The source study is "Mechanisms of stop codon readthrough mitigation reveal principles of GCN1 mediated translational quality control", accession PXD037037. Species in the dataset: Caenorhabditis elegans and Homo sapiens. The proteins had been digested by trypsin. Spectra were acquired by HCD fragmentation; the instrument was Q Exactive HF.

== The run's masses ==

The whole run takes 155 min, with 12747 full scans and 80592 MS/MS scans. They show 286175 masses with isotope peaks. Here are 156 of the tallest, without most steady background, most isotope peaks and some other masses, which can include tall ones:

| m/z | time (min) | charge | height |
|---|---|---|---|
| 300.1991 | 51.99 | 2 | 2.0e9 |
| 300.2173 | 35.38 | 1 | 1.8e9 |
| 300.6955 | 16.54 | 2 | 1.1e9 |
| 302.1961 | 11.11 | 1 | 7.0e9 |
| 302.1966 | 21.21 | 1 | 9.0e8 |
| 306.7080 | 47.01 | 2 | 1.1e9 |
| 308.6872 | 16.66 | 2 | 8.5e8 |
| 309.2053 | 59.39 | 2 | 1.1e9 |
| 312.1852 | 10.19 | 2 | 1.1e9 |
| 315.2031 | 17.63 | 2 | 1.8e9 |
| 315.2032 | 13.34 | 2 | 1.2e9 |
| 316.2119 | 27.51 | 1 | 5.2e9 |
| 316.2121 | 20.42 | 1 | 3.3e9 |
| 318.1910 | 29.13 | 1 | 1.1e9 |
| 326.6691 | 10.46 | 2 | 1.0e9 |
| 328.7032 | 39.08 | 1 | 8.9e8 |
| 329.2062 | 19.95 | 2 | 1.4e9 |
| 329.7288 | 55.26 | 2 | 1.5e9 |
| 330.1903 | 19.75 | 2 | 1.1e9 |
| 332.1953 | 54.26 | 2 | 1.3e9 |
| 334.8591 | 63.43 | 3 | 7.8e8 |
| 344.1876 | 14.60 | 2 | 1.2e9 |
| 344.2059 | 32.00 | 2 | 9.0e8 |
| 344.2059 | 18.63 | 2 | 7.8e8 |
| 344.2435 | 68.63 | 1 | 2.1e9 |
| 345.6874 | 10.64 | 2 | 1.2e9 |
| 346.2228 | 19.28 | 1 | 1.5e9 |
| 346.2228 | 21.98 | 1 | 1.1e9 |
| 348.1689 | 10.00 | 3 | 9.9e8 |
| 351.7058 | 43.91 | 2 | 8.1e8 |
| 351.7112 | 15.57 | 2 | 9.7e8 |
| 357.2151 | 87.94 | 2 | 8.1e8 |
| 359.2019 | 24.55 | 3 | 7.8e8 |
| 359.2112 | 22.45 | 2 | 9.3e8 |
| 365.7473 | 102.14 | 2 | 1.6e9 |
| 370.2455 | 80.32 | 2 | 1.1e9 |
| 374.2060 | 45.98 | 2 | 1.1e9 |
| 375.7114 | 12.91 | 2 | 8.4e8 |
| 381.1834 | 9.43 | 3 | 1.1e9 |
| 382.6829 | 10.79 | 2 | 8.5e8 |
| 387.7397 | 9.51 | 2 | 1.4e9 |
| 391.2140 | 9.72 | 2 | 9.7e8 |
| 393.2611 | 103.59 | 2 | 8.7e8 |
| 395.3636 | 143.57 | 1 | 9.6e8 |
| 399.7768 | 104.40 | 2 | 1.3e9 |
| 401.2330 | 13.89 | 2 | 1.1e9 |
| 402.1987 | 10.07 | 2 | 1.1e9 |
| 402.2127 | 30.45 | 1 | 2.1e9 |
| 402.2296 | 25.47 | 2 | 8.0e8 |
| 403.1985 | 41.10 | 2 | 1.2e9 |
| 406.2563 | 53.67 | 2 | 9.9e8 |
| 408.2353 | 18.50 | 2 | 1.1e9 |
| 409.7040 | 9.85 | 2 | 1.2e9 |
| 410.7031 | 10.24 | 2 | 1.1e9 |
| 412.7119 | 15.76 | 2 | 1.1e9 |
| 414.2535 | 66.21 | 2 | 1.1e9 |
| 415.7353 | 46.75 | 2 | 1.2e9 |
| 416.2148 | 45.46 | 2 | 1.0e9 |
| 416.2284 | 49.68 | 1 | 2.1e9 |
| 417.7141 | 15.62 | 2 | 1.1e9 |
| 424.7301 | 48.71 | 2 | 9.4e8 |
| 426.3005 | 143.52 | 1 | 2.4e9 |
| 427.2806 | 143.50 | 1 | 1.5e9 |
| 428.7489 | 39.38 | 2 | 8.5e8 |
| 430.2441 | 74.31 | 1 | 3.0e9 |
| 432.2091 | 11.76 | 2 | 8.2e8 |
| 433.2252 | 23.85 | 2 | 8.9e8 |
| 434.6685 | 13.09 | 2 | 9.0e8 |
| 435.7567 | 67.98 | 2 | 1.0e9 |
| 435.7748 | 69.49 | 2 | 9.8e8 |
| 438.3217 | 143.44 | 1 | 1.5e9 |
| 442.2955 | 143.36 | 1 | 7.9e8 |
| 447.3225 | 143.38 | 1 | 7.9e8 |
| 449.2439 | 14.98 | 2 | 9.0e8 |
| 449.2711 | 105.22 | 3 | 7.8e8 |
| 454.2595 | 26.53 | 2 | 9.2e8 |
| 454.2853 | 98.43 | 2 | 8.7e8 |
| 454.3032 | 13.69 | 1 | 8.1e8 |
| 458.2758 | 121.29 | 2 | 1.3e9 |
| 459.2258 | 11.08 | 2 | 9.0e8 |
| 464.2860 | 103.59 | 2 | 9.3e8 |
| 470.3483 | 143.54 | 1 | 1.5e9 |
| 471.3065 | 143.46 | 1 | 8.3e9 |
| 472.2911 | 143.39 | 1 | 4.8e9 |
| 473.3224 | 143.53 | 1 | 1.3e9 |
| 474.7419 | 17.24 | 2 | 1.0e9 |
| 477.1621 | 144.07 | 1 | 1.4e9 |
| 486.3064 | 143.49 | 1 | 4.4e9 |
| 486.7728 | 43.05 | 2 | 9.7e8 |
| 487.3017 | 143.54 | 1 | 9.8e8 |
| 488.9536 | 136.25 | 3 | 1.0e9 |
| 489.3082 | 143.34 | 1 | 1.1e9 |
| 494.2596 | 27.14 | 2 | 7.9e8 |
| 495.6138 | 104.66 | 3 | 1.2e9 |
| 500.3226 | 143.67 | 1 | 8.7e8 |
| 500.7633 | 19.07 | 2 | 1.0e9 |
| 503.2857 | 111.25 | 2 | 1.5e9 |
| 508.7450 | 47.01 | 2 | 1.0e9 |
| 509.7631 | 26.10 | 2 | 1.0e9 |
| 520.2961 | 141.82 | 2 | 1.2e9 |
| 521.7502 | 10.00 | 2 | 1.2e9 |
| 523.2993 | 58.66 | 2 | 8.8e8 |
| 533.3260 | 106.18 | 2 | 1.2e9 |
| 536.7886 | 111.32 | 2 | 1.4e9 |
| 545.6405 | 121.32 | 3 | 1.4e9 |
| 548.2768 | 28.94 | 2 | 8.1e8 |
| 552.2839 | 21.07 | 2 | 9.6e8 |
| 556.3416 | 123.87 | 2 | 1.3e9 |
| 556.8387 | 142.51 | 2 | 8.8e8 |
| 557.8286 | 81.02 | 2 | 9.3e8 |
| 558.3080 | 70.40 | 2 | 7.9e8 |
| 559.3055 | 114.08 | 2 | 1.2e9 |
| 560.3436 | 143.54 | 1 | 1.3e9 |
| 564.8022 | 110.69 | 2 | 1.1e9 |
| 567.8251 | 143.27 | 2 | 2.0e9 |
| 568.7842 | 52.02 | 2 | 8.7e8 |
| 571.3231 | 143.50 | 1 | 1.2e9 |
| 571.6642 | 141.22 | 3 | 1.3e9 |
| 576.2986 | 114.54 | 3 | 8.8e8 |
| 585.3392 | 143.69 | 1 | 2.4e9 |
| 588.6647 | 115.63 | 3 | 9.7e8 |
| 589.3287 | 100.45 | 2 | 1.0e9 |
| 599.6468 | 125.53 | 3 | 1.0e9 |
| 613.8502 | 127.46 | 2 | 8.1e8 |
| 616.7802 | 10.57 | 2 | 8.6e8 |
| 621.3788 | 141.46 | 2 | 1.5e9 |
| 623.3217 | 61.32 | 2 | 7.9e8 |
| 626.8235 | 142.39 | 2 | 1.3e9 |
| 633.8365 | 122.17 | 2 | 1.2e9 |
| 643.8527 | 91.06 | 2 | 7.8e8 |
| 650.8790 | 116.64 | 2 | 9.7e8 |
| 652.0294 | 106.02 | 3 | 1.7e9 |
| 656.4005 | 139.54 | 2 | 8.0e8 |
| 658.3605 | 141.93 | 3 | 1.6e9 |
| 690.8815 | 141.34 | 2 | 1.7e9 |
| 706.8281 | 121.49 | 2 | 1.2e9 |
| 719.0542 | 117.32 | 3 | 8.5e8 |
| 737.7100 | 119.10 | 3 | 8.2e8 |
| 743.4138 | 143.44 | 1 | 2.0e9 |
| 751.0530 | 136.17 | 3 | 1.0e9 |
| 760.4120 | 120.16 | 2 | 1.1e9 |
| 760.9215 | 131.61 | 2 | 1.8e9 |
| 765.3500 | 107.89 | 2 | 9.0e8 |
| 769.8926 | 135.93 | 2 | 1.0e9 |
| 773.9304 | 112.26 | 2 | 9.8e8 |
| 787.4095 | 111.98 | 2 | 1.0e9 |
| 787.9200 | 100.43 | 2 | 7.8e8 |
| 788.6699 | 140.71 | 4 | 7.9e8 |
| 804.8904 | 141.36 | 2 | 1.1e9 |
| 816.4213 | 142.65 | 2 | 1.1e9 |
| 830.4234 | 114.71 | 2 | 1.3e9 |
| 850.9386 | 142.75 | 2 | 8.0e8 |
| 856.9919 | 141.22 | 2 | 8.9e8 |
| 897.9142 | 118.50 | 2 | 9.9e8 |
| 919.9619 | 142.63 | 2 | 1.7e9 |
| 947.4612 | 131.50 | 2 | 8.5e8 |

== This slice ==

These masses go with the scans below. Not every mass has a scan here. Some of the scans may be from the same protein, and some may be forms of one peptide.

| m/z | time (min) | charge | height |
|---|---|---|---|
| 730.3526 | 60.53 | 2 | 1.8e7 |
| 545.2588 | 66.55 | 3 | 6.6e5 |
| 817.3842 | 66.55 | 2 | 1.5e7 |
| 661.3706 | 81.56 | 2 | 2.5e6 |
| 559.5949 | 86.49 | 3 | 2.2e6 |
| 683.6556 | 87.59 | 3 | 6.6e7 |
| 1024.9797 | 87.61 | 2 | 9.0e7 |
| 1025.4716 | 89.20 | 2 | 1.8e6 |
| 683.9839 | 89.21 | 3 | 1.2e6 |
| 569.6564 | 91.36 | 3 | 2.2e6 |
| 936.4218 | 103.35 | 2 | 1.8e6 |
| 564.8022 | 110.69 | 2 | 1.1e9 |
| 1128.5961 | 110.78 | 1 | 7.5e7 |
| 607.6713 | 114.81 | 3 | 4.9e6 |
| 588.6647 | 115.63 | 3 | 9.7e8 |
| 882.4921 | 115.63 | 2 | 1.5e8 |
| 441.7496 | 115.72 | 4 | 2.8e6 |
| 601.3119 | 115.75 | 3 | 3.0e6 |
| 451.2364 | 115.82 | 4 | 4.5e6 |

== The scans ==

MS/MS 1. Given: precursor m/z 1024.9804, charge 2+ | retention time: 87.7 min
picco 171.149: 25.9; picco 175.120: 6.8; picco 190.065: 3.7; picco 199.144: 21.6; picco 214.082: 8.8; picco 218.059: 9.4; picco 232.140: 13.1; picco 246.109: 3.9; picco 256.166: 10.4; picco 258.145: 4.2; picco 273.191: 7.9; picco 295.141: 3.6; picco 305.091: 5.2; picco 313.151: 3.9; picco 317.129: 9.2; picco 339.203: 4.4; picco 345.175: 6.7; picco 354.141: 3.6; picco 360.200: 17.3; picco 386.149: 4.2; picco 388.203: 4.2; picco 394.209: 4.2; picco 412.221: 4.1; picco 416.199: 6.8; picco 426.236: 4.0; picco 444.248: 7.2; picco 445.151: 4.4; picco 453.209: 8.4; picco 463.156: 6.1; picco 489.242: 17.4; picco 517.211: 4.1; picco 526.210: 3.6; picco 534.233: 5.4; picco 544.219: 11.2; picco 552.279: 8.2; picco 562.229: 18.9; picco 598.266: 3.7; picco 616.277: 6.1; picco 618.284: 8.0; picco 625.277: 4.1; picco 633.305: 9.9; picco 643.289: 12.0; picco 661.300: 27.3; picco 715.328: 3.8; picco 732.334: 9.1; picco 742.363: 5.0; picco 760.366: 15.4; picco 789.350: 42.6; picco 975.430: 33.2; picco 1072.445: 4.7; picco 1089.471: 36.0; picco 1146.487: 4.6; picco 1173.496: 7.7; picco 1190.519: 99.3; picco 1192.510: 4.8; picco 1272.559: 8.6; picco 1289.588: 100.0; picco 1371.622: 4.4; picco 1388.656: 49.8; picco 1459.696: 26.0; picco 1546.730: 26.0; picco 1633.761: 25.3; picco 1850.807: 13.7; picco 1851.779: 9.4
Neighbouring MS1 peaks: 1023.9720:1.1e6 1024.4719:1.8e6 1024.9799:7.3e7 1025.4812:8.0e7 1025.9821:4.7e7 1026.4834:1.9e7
Identified fragments: 171.149 = a2, 175.120 = y1, 190.065 = internal GC(cam)-CO, 199.144 = b2, 218.059 = internal GC(cam), 232.140 = y2, 246.109 = internal SSA, 256.166 = b3, 258.145 = internal SAV, 305.091 = internal GC(cam)S, 317.129 = internal VGC(cam), 345.175 = internal SSAV, 360.200 = y3, 388.203 = a4, 416.199 = b4, 489.242 = y4, 618.284 = y5, 633.305 = a7, 643.289 = b7-H2O, 661.300 = b7, 732.334 = y6, 742.363 = b8-H2O, 760.366 = b8, 789.350 = y7, 975.430 = y8, 1072.445 = y9-NH3, 1089.471 = y9, 1173.496 = y10-NH3, 1190.519 = y10, 1272.559 = y11-NH3, 1289.588 = y11, 1371.622 = y12-NH3, 1388.656 = y12, 1459.696 = y13, 1546.730 = y14, 1633.761 = y15, 1850.807 = y17
Candidate: VVGC(cam)SSAVVTNWGNEEQGR, firm

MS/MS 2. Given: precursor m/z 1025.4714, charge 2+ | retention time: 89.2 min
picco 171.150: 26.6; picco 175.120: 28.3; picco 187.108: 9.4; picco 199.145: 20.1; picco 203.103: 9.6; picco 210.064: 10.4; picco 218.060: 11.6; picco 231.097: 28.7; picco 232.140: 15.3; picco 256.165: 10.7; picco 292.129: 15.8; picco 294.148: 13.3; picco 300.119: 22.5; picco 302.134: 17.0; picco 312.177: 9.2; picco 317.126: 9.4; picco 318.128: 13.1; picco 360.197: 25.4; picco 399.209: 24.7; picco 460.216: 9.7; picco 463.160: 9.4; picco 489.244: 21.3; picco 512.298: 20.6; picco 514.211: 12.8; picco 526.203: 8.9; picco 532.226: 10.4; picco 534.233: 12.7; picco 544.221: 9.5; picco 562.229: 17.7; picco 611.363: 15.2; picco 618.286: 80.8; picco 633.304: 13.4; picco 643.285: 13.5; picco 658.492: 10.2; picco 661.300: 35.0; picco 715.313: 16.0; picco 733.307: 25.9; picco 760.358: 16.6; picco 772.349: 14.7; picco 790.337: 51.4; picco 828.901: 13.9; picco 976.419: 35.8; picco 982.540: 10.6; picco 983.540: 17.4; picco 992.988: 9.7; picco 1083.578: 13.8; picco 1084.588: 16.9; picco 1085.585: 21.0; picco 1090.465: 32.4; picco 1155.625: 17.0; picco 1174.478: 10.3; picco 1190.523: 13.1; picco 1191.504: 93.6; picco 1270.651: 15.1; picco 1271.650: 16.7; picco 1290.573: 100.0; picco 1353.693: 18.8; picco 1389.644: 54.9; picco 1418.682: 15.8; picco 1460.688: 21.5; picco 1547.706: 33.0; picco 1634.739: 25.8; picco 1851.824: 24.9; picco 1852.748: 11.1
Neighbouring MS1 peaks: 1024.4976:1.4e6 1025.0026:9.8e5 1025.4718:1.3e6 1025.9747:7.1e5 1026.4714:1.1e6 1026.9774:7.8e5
Against scan 1, this peptide measures about 0.98 Da heavier. The peaks in common include that scan's b3, b7, b8, y1, y2, y3, y4 and y5. Shifted by that mass: that scan's y6 to 733.307, y7 to 790.337, y8 to 976.419, y9 to 1090.465, y10 to 1191.504.
Identified fragments: 171.150 = a2, 175.120 = y1, 199.145 = b2, 218.060 = internal GC(cam), 232.140 = y2, 256.165 = b3, 317.126 = internal VGC(cam), 360.197 = y3, 489.244 = y4, 618.286 = y5, 633.304 = a7, 643.285 = b7-H2O, 661.300 = b7, 715.313 = y6-H2O, 733.307 = y6, 760.358 = b8, 790.337 = y7, 976.419 = y8, 1090.465 = y9, 1174.478 = y10-NH3, 1191.504 = y10, 1290.573 = y11, 1389.644 = y12, 1460.688 = y13, 1547.706 = y14, 1634.739 = y15, 1851.824 = y17
Candidate: VVGC(cam)SSAVVTNWGN(deam)EEQGR, firm

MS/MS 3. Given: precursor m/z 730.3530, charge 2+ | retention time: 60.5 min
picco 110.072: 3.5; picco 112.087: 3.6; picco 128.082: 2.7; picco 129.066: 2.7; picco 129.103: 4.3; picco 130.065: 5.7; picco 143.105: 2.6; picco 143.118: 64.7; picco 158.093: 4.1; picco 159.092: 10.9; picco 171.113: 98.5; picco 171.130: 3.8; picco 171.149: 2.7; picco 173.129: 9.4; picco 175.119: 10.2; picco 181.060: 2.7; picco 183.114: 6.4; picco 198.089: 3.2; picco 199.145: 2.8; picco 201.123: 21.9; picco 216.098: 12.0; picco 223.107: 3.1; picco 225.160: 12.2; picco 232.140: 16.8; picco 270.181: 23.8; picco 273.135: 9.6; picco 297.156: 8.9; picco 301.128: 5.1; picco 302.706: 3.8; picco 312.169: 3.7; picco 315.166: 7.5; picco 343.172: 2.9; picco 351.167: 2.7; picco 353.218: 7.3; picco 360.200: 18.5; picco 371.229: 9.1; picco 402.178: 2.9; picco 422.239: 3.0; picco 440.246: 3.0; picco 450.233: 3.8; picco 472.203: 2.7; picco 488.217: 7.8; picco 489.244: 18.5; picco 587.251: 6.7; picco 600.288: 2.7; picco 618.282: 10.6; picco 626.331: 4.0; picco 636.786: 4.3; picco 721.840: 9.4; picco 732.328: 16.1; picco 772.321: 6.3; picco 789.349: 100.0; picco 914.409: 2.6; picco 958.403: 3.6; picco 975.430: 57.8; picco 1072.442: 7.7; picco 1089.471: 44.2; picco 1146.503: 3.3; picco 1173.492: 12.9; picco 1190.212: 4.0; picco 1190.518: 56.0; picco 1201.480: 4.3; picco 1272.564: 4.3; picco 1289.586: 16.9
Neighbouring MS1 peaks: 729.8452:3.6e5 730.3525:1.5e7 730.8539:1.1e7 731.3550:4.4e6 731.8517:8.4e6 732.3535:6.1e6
Relative to scan 1, the neutral mass is about 589.25 Da lighter. The peaks in common include scan 1's y4, y5, y6, y7, y8, y9, y10 and y11. Moved by the same mass: that scan's b8 to 171.113 (b2 here).
Identified fragments: 112.087 = imm. R-NH3, 143.118 = a2, 158.093 = y1-NH3, 159.092 = imm. W, 171.113 = b2, 171.149 = internal VV-CO, 173.129 = internal VT-CO, 175.119 = y1, 183.114 = internal VT-H2O, 198.089 = internal TN-H2O, 199.145 = internal VV, 201.123 = internal VT, 216.098 = internal TN, 232.140 = y2, 270.181 = b3, 273.135 = internal NW-CO, 297.156 = internal VTN-H2O, 301.128 = internal NW, 315.166 = internal VTN, 343.172 = y3-NH3, 353.218 = b4-H2O, 360.200 = y3, 371.229 = b4, 402.178 = internal TNW, 488.217 = y8²⁺, 489.244 = y4, 587.251 = y10-NH3²⁺, 618.282 = y5, 636.786 = y11-NH3²⁺, 721.840 = parent-NH3²⁺, 732.328 = y6, 772.321 = y7-NH3, 789.349 = y7, 958.403 = y8-NH3, 975.430 = y8, 1072.442 = y9-NH3, 1089.471 = y9, 1173.492 = y10-NH3, 1190.518 = y10, 1272.564 = y11-NH3, 1289.586 = y11
Candidate: AVVTNWGNEEQGR, firm

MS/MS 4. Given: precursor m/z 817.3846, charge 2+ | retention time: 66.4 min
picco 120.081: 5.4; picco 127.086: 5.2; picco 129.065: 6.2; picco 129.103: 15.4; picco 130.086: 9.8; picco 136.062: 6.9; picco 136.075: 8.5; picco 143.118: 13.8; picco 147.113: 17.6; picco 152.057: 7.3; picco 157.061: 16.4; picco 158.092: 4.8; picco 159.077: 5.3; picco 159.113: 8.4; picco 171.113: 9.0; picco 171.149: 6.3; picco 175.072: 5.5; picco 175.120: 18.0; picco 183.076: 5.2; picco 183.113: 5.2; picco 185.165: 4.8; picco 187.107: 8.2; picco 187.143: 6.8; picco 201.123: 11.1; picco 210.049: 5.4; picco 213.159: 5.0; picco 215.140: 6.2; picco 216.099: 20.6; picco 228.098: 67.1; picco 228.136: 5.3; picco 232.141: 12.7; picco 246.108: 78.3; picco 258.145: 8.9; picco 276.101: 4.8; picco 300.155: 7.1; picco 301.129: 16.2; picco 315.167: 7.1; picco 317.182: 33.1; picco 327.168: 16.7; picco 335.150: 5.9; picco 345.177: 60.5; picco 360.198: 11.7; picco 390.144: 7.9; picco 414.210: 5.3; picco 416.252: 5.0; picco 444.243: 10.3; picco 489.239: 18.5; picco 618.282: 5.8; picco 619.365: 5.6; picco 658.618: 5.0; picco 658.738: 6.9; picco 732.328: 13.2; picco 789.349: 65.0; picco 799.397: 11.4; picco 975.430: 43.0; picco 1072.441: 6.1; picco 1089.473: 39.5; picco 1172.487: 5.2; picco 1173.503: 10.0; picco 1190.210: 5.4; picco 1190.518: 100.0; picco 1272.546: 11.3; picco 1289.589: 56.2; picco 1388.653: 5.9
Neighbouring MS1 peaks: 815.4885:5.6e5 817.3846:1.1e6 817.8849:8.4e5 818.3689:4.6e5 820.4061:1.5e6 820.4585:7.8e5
Relative to scan 3, this peptide measures about 174.06 Da heavier. The peaks in common include scan 3's y4, y5, y6, y7, y8, y9, y10 and y11. Shifted by that mass: scan 3's b2 to 345.177 (b4 here), b3 to 444.243 (b5 here).
Identified fragments: 143.118 = internal AV-CO, 157.061 = b2-H2O, 158.092 = y1-NH3, 159.077 = internal SA, 171.113 = internal AV, 175.072 = b2, 175.120 = y1, 183.113 = internal VT-H2O, 201.123 = internal VT, 216.099 = internal TN, 228.098 = b3-H2O, 232.141 = y2, 246.108 = b3, 258.145 = internal SAV, 301.129 = internal NW, 315.167 = internal VTN, 317.182 = a4, 327.168 = b4-H2O, 345.177 = b4, 360.198 = y3, 416.252 = a5, 444.243 = b5, 489.239 = y4, 618.282 = y5, 732.328 = y6, 789.349 = y7, 975.430 = y8, 1072.441 = y9-NH3, 1089.473 = y9, 1173.503 = y10-NH3, 1190.518 = y10, 1289.589 = y11, 1388.653 = y12
Candidate: SSAVVTNWGNEEQGR, firm

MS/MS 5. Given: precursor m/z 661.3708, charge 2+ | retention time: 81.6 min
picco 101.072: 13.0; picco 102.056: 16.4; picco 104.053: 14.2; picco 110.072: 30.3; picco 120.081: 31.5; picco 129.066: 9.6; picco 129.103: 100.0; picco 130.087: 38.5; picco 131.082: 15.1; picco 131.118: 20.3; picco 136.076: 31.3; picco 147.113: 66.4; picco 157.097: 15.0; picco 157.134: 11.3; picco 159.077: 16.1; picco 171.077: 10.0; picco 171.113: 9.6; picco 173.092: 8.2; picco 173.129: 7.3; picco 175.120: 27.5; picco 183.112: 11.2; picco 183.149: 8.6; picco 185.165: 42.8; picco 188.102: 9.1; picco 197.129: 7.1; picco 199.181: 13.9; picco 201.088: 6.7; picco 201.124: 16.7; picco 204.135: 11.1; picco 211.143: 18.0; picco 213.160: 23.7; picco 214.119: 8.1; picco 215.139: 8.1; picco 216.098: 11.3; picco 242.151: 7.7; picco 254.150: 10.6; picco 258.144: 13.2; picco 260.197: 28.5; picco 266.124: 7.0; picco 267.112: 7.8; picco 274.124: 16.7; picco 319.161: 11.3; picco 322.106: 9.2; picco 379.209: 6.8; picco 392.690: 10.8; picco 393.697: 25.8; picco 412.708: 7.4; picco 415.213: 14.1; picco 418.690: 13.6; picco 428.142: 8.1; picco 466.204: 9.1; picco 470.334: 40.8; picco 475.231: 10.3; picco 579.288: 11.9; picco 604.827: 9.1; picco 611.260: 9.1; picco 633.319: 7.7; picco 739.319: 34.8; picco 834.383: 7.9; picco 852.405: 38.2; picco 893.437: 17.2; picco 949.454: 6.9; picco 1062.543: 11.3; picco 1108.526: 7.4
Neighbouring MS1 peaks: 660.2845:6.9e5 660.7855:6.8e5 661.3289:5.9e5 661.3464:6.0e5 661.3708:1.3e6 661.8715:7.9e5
Identified fragments: 101.072 = imm. Q, 102.056 = imm. E, 110.072 = imm. H, 129.103 = y1-H2O, 130.087 = y1-NH3, 147.113 = y1, 260.197 = y2, 274.124 = b2, 379.209 = internal HQI, 466.204 = internal AEHQ, 470.334 = y4, 475.231 = b8²⁺, 604.827 = y10²⁺, 611.260 = b5, 739.319 = b6, 852.405 = b7, 949.454 = b8, 1062.543 = b9
Candidate: LC(cam)AEHQIPLIK, firm

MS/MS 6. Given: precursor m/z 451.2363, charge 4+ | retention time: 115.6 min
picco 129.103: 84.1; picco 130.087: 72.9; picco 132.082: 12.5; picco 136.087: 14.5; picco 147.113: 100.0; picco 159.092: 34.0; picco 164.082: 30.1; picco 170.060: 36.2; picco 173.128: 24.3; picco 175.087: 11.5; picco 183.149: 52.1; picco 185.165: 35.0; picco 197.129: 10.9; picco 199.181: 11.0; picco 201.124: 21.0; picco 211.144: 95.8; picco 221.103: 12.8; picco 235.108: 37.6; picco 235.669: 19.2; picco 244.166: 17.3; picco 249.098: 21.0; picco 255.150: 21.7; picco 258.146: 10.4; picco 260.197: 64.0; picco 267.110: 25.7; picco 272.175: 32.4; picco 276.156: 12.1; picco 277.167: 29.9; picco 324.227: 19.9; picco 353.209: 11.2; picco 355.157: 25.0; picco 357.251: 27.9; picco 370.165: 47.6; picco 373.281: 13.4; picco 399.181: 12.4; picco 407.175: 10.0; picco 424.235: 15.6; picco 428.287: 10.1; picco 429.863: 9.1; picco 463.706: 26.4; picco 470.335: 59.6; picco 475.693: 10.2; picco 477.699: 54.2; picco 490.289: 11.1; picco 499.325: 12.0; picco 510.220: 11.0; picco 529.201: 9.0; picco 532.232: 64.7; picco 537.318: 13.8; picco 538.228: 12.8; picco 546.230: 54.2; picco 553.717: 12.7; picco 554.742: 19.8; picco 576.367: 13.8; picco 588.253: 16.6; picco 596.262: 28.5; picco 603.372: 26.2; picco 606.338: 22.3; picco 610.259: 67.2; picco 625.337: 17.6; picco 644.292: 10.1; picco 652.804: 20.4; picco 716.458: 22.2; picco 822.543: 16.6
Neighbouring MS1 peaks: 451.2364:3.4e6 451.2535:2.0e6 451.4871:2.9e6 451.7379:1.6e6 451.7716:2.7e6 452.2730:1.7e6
Identified fragments: 129.103 = y1-H2O, 130.087 = y1-NH3, 147.113 = y1, 185.165 = a2, 235.669 = y4²⁺, 260.197 = y2, 324.227 = internal IPL, 373.281 = y3, 470.335 = y4, 546.230 = b9²⁺, 610.259 = b10²⁺
Candidate: LVETLC(cam)AEHQIPLIK with a calcium ion in place of two protons (+37.947 Da) (unlocalised), tentative

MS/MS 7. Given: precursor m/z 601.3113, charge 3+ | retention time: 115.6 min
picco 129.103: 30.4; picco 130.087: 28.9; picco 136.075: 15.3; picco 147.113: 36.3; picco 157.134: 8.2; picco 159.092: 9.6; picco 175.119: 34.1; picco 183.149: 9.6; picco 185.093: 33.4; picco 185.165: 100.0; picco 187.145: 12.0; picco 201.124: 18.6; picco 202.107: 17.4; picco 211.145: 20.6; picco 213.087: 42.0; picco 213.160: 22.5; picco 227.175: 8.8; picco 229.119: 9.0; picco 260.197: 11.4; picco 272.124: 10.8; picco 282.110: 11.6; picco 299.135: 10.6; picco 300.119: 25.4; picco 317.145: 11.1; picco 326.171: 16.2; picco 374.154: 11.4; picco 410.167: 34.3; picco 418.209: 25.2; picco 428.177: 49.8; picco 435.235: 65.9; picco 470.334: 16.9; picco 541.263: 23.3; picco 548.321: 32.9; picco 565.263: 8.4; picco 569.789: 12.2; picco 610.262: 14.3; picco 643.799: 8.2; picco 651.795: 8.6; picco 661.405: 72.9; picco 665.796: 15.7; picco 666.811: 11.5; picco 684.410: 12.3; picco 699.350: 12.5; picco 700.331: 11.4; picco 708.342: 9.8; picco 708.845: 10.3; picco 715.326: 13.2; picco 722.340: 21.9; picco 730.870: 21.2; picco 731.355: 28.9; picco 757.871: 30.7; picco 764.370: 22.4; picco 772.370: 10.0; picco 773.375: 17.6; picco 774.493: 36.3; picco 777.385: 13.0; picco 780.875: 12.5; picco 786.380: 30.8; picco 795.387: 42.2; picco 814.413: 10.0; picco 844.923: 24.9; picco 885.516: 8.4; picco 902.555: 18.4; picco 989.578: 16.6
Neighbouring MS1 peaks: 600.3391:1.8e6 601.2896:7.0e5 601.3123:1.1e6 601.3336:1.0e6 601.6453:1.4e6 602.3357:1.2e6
Relative to scan 5, the neutral mass is about 480.19 Da heavier. The peaks in common include scan 5's y1, y2 and y4. Moved by the same mass, divided by the ion's charge: that scan's b8²⁺ to 715.326 (b12²⁺ here), y10²⁺ to 844.923 (y14²⁺ here).
Identified fragments: 129.103 = y1-H2O, 130.087 = y1-NH3, 147.113 = y1, 185.165 = a2, 187.145 = y3²⁺, 213.160 = b2, 260.197 = y2, 470.334 = y4, 610.262 = b10²⁺, 666.811 = b11²⁺, 715.326 = b12²⁺, 730.870 = y12²⁺, 786.380 = y13-H2O²⁺, 795.387 = y13²⁺, 844.923 = y14²⁺
Candidate: LVETLC(cam)AEHQIPLIK plus a calcium ion in place of two protons (+37.947 Da), site not determined, good

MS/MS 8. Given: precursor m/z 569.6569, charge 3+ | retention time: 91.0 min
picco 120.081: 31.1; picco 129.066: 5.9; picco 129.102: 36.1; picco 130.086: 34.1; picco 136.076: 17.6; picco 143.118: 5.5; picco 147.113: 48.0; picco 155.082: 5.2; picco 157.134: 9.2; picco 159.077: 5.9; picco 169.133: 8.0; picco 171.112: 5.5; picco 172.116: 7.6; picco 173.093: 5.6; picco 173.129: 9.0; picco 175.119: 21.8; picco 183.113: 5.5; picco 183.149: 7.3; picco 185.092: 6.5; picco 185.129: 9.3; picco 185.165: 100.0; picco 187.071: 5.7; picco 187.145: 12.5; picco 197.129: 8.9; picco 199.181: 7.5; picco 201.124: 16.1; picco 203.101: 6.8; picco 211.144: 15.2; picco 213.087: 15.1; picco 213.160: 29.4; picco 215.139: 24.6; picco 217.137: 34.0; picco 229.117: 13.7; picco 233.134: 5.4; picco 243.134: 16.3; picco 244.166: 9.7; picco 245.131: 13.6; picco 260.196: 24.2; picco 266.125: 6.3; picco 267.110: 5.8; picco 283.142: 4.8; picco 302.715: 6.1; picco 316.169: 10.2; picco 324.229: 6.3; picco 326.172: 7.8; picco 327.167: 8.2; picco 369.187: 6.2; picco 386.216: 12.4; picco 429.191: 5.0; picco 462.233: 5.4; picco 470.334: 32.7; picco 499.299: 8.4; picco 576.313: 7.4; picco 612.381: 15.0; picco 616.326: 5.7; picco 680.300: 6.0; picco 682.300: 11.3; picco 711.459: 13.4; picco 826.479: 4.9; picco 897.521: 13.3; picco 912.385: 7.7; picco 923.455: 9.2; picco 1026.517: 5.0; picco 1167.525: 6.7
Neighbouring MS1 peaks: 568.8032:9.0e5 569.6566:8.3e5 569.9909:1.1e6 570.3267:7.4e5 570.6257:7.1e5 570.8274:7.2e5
Against scan 7, the neutral mass is about 94.96 Da lighter. Shared peaks include scan 7's b2, y1, y2, y3²⁺ and y4.
Identified fragments: 129.102 = y1-H2O, 130.086 = y1-NH3, 147.113 = y1, 185.165 = a2, 187.145 = y3²⁺, 213.160 = b2, 260.196 = y2, 324.229 = internal IPL, 470.334 = y4, 576.313 = y10²⁺
Candidate: LVETLCAEHQIPLIK, good

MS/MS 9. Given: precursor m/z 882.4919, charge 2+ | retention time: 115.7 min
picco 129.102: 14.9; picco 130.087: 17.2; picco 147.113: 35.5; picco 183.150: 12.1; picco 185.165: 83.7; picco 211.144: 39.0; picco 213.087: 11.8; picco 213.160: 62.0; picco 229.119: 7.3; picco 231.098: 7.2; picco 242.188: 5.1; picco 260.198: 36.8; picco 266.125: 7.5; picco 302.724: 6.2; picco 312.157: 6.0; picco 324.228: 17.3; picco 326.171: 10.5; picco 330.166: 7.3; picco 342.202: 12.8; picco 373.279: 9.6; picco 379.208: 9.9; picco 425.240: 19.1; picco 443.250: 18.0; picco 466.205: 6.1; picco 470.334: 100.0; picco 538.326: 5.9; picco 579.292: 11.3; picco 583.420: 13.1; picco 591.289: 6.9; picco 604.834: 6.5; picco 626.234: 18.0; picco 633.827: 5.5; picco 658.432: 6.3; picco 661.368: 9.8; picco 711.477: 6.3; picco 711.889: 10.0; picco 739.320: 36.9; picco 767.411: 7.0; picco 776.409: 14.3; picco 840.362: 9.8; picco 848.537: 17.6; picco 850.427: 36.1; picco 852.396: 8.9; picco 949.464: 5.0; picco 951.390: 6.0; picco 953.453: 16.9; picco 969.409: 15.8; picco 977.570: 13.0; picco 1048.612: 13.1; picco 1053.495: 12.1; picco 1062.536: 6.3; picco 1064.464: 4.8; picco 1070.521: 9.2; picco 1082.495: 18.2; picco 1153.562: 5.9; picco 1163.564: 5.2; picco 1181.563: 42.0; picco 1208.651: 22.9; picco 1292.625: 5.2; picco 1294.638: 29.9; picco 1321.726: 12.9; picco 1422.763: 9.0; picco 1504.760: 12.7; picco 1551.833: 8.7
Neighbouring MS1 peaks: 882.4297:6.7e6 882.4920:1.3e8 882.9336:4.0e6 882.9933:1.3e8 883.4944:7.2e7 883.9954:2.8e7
Against scan 8, this peptide measures about 57.02 Da heavier. Recurring here: that scan's b2, y1, y2 and y4. Moved by the same mass, divided by the ion's charge: that scan's y10²⁺ to 604.834.
Identified fragments: 129.102 = y1-H2O, 130.087 = y1-NH3, 147.113 = y1, 183.150 = internal IP-CO, 185.165 = a2, 211.144 = internal IP, 213.087 = internal ET-H2O, 213.160 = b2, 229.119 = internal VE, 231.098 = internal ET, 242.188 = y2-H2O, 260.198 = y2, 266.125 = internal HQ, 312.157 = internal VET-H2O, 324.228 = internal IPL, 330.166 = internal VET, 342.202 = b3, 373.279 = y3, 379.208 = internal HQI, 425.240 = b4-H2O, 443.250 = b4, 466.205 = internal AEHQ, 470.334 = y4, 538.326 = b5-H2O, 583.420 = y5, 591.289 = b10²⁺, 604.834 = y10²⁺, 661.368 = y11²⁺, 711.477 = y6, 711.889 = y12²⁺, 767.411 = y13-H2O²⁺, 776.409 = y13²⁺, 848.537 = y7, 977.570 = y8, 1048.612 = y9, 1053.495 = b9, 1153.562 = a10, 1163.564 = b10-H2O, 1181.563 = b10, 1208.651 = y10, 1294.638 = b11, 1321.726 = y11, 1422.763 = y12, 1504.760 = b13, 1551.833 = y13
Candidate: LVETLC(cam)AEHQIPLIK, firm

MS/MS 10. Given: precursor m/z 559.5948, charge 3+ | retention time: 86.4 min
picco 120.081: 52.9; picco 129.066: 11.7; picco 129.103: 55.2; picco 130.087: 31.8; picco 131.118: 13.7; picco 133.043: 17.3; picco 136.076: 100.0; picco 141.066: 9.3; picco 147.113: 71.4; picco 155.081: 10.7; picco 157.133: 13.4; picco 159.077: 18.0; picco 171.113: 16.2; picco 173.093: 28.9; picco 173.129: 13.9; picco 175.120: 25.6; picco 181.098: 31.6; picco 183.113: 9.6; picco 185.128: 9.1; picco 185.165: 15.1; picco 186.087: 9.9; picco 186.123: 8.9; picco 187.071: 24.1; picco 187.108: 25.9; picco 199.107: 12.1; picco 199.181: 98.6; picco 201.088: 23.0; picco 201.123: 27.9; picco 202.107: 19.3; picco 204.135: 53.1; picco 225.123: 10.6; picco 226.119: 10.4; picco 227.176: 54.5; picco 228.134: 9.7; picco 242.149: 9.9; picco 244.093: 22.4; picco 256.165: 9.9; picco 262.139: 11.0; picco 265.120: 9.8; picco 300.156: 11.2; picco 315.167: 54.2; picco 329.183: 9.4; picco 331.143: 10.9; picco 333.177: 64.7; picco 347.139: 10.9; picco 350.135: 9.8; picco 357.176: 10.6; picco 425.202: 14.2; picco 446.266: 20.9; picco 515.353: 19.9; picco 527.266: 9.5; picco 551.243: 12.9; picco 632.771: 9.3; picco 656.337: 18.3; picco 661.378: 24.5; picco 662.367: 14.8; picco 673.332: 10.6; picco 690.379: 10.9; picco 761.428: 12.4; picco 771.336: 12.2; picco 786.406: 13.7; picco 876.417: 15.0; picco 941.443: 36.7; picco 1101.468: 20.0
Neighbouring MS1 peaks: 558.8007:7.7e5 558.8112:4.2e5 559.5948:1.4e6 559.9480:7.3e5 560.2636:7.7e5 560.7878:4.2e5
Identified fragments: 129.103 = y1-H2O, 130.087 = y1-NH3, 133.043 = imm. C(cam), 136.076 = imm. Y, 147.113 = y1, 199.181 = a2, 227.176 = b2, 262.139 = y2, 300.156 = internal IGE, 331.143 = internal C(cam)GL, 350.135 = internal GEY, 425.202 = y3, 551.243 = y8²⁺, 632.771 = y9²⁺, 771.336 = y5, 941.443 = y7, 1101.468 = y8
Candidate: IIGEYC(cam)GLC(cam)K(cm)YDK, fair

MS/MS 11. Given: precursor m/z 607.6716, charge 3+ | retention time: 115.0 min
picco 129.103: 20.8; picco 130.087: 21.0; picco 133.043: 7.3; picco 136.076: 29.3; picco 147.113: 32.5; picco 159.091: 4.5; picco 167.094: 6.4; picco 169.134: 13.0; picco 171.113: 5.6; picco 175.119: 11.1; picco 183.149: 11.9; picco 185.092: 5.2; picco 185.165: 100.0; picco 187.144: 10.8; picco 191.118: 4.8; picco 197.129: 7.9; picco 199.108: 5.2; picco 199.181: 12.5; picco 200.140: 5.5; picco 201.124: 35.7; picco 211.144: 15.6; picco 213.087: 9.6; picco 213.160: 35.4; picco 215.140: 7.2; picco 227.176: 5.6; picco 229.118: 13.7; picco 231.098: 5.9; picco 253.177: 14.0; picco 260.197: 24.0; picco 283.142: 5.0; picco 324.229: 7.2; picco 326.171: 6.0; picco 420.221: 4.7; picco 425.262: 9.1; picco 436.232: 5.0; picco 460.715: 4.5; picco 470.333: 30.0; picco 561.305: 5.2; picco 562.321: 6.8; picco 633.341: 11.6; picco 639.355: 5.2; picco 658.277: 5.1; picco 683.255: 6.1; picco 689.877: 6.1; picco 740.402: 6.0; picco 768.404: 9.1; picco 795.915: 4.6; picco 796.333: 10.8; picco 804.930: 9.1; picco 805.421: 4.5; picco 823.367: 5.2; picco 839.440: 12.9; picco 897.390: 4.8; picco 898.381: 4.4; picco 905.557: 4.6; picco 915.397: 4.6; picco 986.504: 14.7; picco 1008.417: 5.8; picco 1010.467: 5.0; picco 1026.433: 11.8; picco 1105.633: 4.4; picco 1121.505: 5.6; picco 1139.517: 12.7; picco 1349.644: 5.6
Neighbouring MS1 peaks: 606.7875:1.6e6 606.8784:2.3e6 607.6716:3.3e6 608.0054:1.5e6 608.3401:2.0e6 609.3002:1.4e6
Relative to scan 9, this peptide measures about 57.02 Da heavier. Recurring here: that scan's b2, y1, y2 and y4. Moved by the same mass, divided by the ion's charge: scan 9's y7 to 905.557, y9 to 1105.633, y10²⁺ to 633.341, y11²⁺ to 689.877, y12²⁺ to 740.402.
Identified fragments: 129.103 = y1-H2O, 130.087 = y1-NH3, 133.043 = imm. C(cam), 147.113 = y1, 183.149 = internal IP-CO, 185.165 = a2, 187.144 = y3²⁺, 197.129 = internal TL-H2O, 199.181 = internal LI-CO, 201.124 = internal VE-CO, 211.144 = internal IP, 213.087 = internal ET-H2O, 213.160 = b2, 215.140 = internal TL, 227.176 = internal LI, 229.118 = internal VE, 231.098 = internal ET, 260.197 = y2, 324.229 = internal IPL, 436.232 = internal H(cam)QI, 470.333 = y4, 633.341 = y10²⁺, 689.877 = y11²⁺, 740.402 = y12²⁺, 795.915 = y13-H2O²⁺, 804.930 = y13²⁺, 905.557 = y7, 1105.633 = y9
Candidate: LVETLC(cam)AEH(cam)QIPLIK, fair

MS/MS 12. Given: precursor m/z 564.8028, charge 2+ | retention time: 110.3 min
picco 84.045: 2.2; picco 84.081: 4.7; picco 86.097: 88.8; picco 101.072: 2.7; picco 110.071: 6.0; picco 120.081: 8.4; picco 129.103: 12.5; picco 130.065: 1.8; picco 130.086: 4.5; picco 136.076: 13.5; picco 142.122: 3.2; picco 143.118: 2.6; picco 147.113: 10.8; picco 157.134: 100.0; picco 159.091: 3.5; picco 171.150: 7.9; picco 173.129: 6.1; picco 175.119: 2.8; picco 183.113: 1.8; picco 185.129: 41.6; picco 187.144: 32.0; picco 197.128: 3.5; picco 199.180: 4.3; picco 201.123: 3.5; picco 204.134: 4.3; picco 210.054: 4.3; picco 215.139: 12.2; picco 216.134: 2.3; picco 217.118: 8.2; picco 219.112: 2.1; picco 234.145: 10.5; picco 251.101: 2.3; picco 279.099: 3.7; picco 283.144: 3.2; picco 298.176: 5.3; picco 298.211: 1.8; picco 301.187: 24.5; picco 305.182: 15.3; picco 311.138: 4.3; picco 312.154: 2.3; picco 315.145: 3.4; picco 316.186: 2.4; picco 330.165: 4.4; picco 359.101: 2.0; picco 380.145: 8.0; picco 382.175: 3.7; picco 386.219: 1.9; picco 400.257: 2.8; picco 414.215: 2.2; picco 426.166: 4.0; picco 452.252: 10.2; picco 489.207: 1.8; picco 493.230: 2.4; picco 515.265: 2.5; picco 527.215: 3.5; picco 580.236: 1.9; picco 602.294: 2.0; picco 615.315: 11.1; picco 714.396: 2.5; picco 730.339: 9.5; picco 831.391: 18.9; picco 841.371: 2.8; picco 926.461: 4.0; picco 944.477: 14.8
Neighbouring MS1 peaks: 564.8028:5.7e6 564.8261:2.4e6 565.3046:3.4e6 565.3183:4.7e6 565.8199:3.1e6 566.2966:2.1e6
Identified fragments: 84.081 = imm. K-NH3, 86.097 = imm. L/I, 120.081 = imm. F, 129.103 = y1-H2O, 130.086 = y1-NH3, 136.076 = imm. Y, 147.113 = y1, 157.134 = a2, 185.129 = b2, 187.144 = internal LT-CO, 197.128 = internal LT-H2O, 215.139 = internal LT, 216.134 = y2-H2O, 217.118 = y2-NH3, 219.112 = internal FA, 234.145 = y2, 251.101 = internal DY-CO, 279.099 = internal DY, 283.144 = internal YF-CO, 298.211 = b3, 305.182 = y3, 311.138 = internal YF, 312.154 = internal LTD-H2O, 330.165 = internal LTD, 380.145 = internal TDY, 382.175 = internal YFA, 426.166 = internal DYF, 452.252 = y4, 493.230 = internal LTDY, 527.215 = internal TDYF, 615.315 = y5, 730.339 = y6, 831.391 = y7, 926.461 = y8-H2O, 944.477 = y8
Candidate: AILTDYFASK, firm

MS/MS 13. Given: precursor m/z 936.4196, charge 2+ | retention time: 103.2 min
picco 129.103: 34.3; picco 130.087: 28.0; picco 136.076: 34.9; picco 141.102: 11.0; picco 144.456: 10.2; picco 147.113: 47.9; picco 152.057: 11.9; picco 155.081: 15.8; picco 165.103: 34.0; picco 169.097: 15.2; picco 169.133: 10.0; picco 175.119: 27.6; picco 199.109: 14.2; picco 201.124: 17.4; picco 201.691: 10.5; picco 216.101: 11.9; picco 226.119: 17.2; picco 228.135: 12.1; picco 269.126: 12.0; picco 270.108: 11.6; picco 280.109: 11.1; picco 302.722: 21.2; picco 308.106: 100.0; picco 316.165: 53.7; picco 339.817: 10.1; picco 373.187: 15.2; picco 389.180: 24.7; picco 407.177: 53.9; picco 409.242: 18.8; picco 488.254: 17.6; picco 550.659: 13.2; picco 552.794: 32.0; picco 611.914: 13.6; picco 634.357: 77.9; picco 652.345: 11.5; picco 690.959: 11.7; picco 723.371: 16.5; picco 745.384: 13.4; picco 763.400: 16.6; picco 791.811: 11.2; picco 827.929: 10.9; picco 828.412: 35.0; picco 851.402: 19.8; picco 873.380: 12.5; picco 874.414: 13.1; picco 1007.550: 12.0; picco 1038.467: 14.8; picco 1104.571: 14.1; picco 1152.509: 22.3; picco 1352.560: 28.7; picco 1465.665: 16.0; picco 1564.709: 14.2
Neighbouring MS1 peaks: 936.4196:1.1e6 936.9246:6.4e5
Identified fragments: 129.103 = y1-H2O, 130.087 = y1-NH3, 136.076 = imm. Y, 147.113 = y1, 226.119 = internal PQ, 280.109 = a2, 308.106 = b2, 389.180 = internal PQY, 407.177 = b3, 409.242 = y3, 488.254 = internal PQYV, 634.357 = y5, 745.384 = y6-H2O, 763.400 = y6, 1038.467 = y8, 1152.509 = y9, 1352.560 = y11, 1465.665 = y12, 1564.709 = y13
Candidate: FC(cam)VLAENC(cam)DEPQYVK, firm

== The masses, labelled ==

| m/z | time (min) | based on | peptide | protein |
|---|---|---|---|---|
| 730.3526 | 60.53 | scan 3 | AVVTNWGNEEQGR | rps-12 |
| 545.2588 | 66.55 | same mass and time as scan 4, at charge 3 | SSAVVTNWGNEEQGR | rps-12 |
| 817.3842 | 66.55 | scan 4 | SSAVVTNWGNEEQGR | rps-12 |
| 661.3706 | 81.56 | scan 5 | LC(cam)AEHQIPLIK | rps-12 |
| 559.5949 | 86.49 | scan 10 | IIGEYC(cam)GLC(cam)K(cm)YDK (uncertain) | rps-12, if the peptide is right |
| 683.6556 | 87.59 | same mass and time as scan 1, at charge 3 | VVGC(cam)SSAVVTNWGNEEQGR | rps-12 |
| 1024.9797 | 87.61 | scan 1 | VVGC(cam)SSAVVTNWGNEEQGR | rps-12 |
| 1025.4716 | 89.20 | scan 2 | VVGC(cam)SSAVVTNWGN(deam)EEQGR | rps-12 |
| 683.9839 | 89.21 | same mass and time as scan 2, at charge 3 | VVGC(cam)SSAVVTNWGN(deam)EEQGR | rps-12 |
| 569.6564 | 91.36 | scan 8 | LVETLCAEHQIPLIK | rps-12 |
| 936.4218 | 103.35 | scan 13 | FC(cam)VLAENC(cam)DEPQYVK | rps-12 |
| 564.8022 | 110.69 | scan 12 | AILTDYFASK | rps-12 |
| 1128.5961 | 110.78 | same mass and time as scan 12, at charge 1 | AILTDYFASK | rps-12 |
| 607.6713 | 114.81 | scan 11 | LVETLC(cam)AEH(cam)QIPLIK (uncertain) | rps-12, if the peptide is right |
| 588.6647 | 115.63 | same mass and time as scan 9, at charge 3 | LVETLC(cam)AEHQIPLIK | rps-12 |
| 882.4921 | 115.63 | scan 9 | LVETLC(cam)AEHQIPLIK | rps-12 |
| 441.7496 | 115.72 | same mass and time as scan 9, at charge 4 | LVETLC(cam)AEHQIPLIK | rps-12 |
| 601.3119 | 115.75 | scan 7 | LVETLC(cam)AEHQIPLIK with a calcium ion in place of two protons (+37.947 Da) (unlocalised) | rps-12 |
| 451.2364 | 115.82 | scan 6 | LVETLC(cam)AEHQIPLIK with a calcium ion in place of two protons (+37.947 Da); the site is not settled (only a guess) | rps-12, if the peptide is right |

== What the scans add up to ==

- Scans 1, 2, 3, 4, 5, 7, 8, 9, 12 and 13: 7 peptides of Small ribosomal subunit protein eS12 (rps-12, P49196). These scans cover residues 57-86 and 111-139 of its 140 residues. Scans 6, 10 and 11 may belong here too.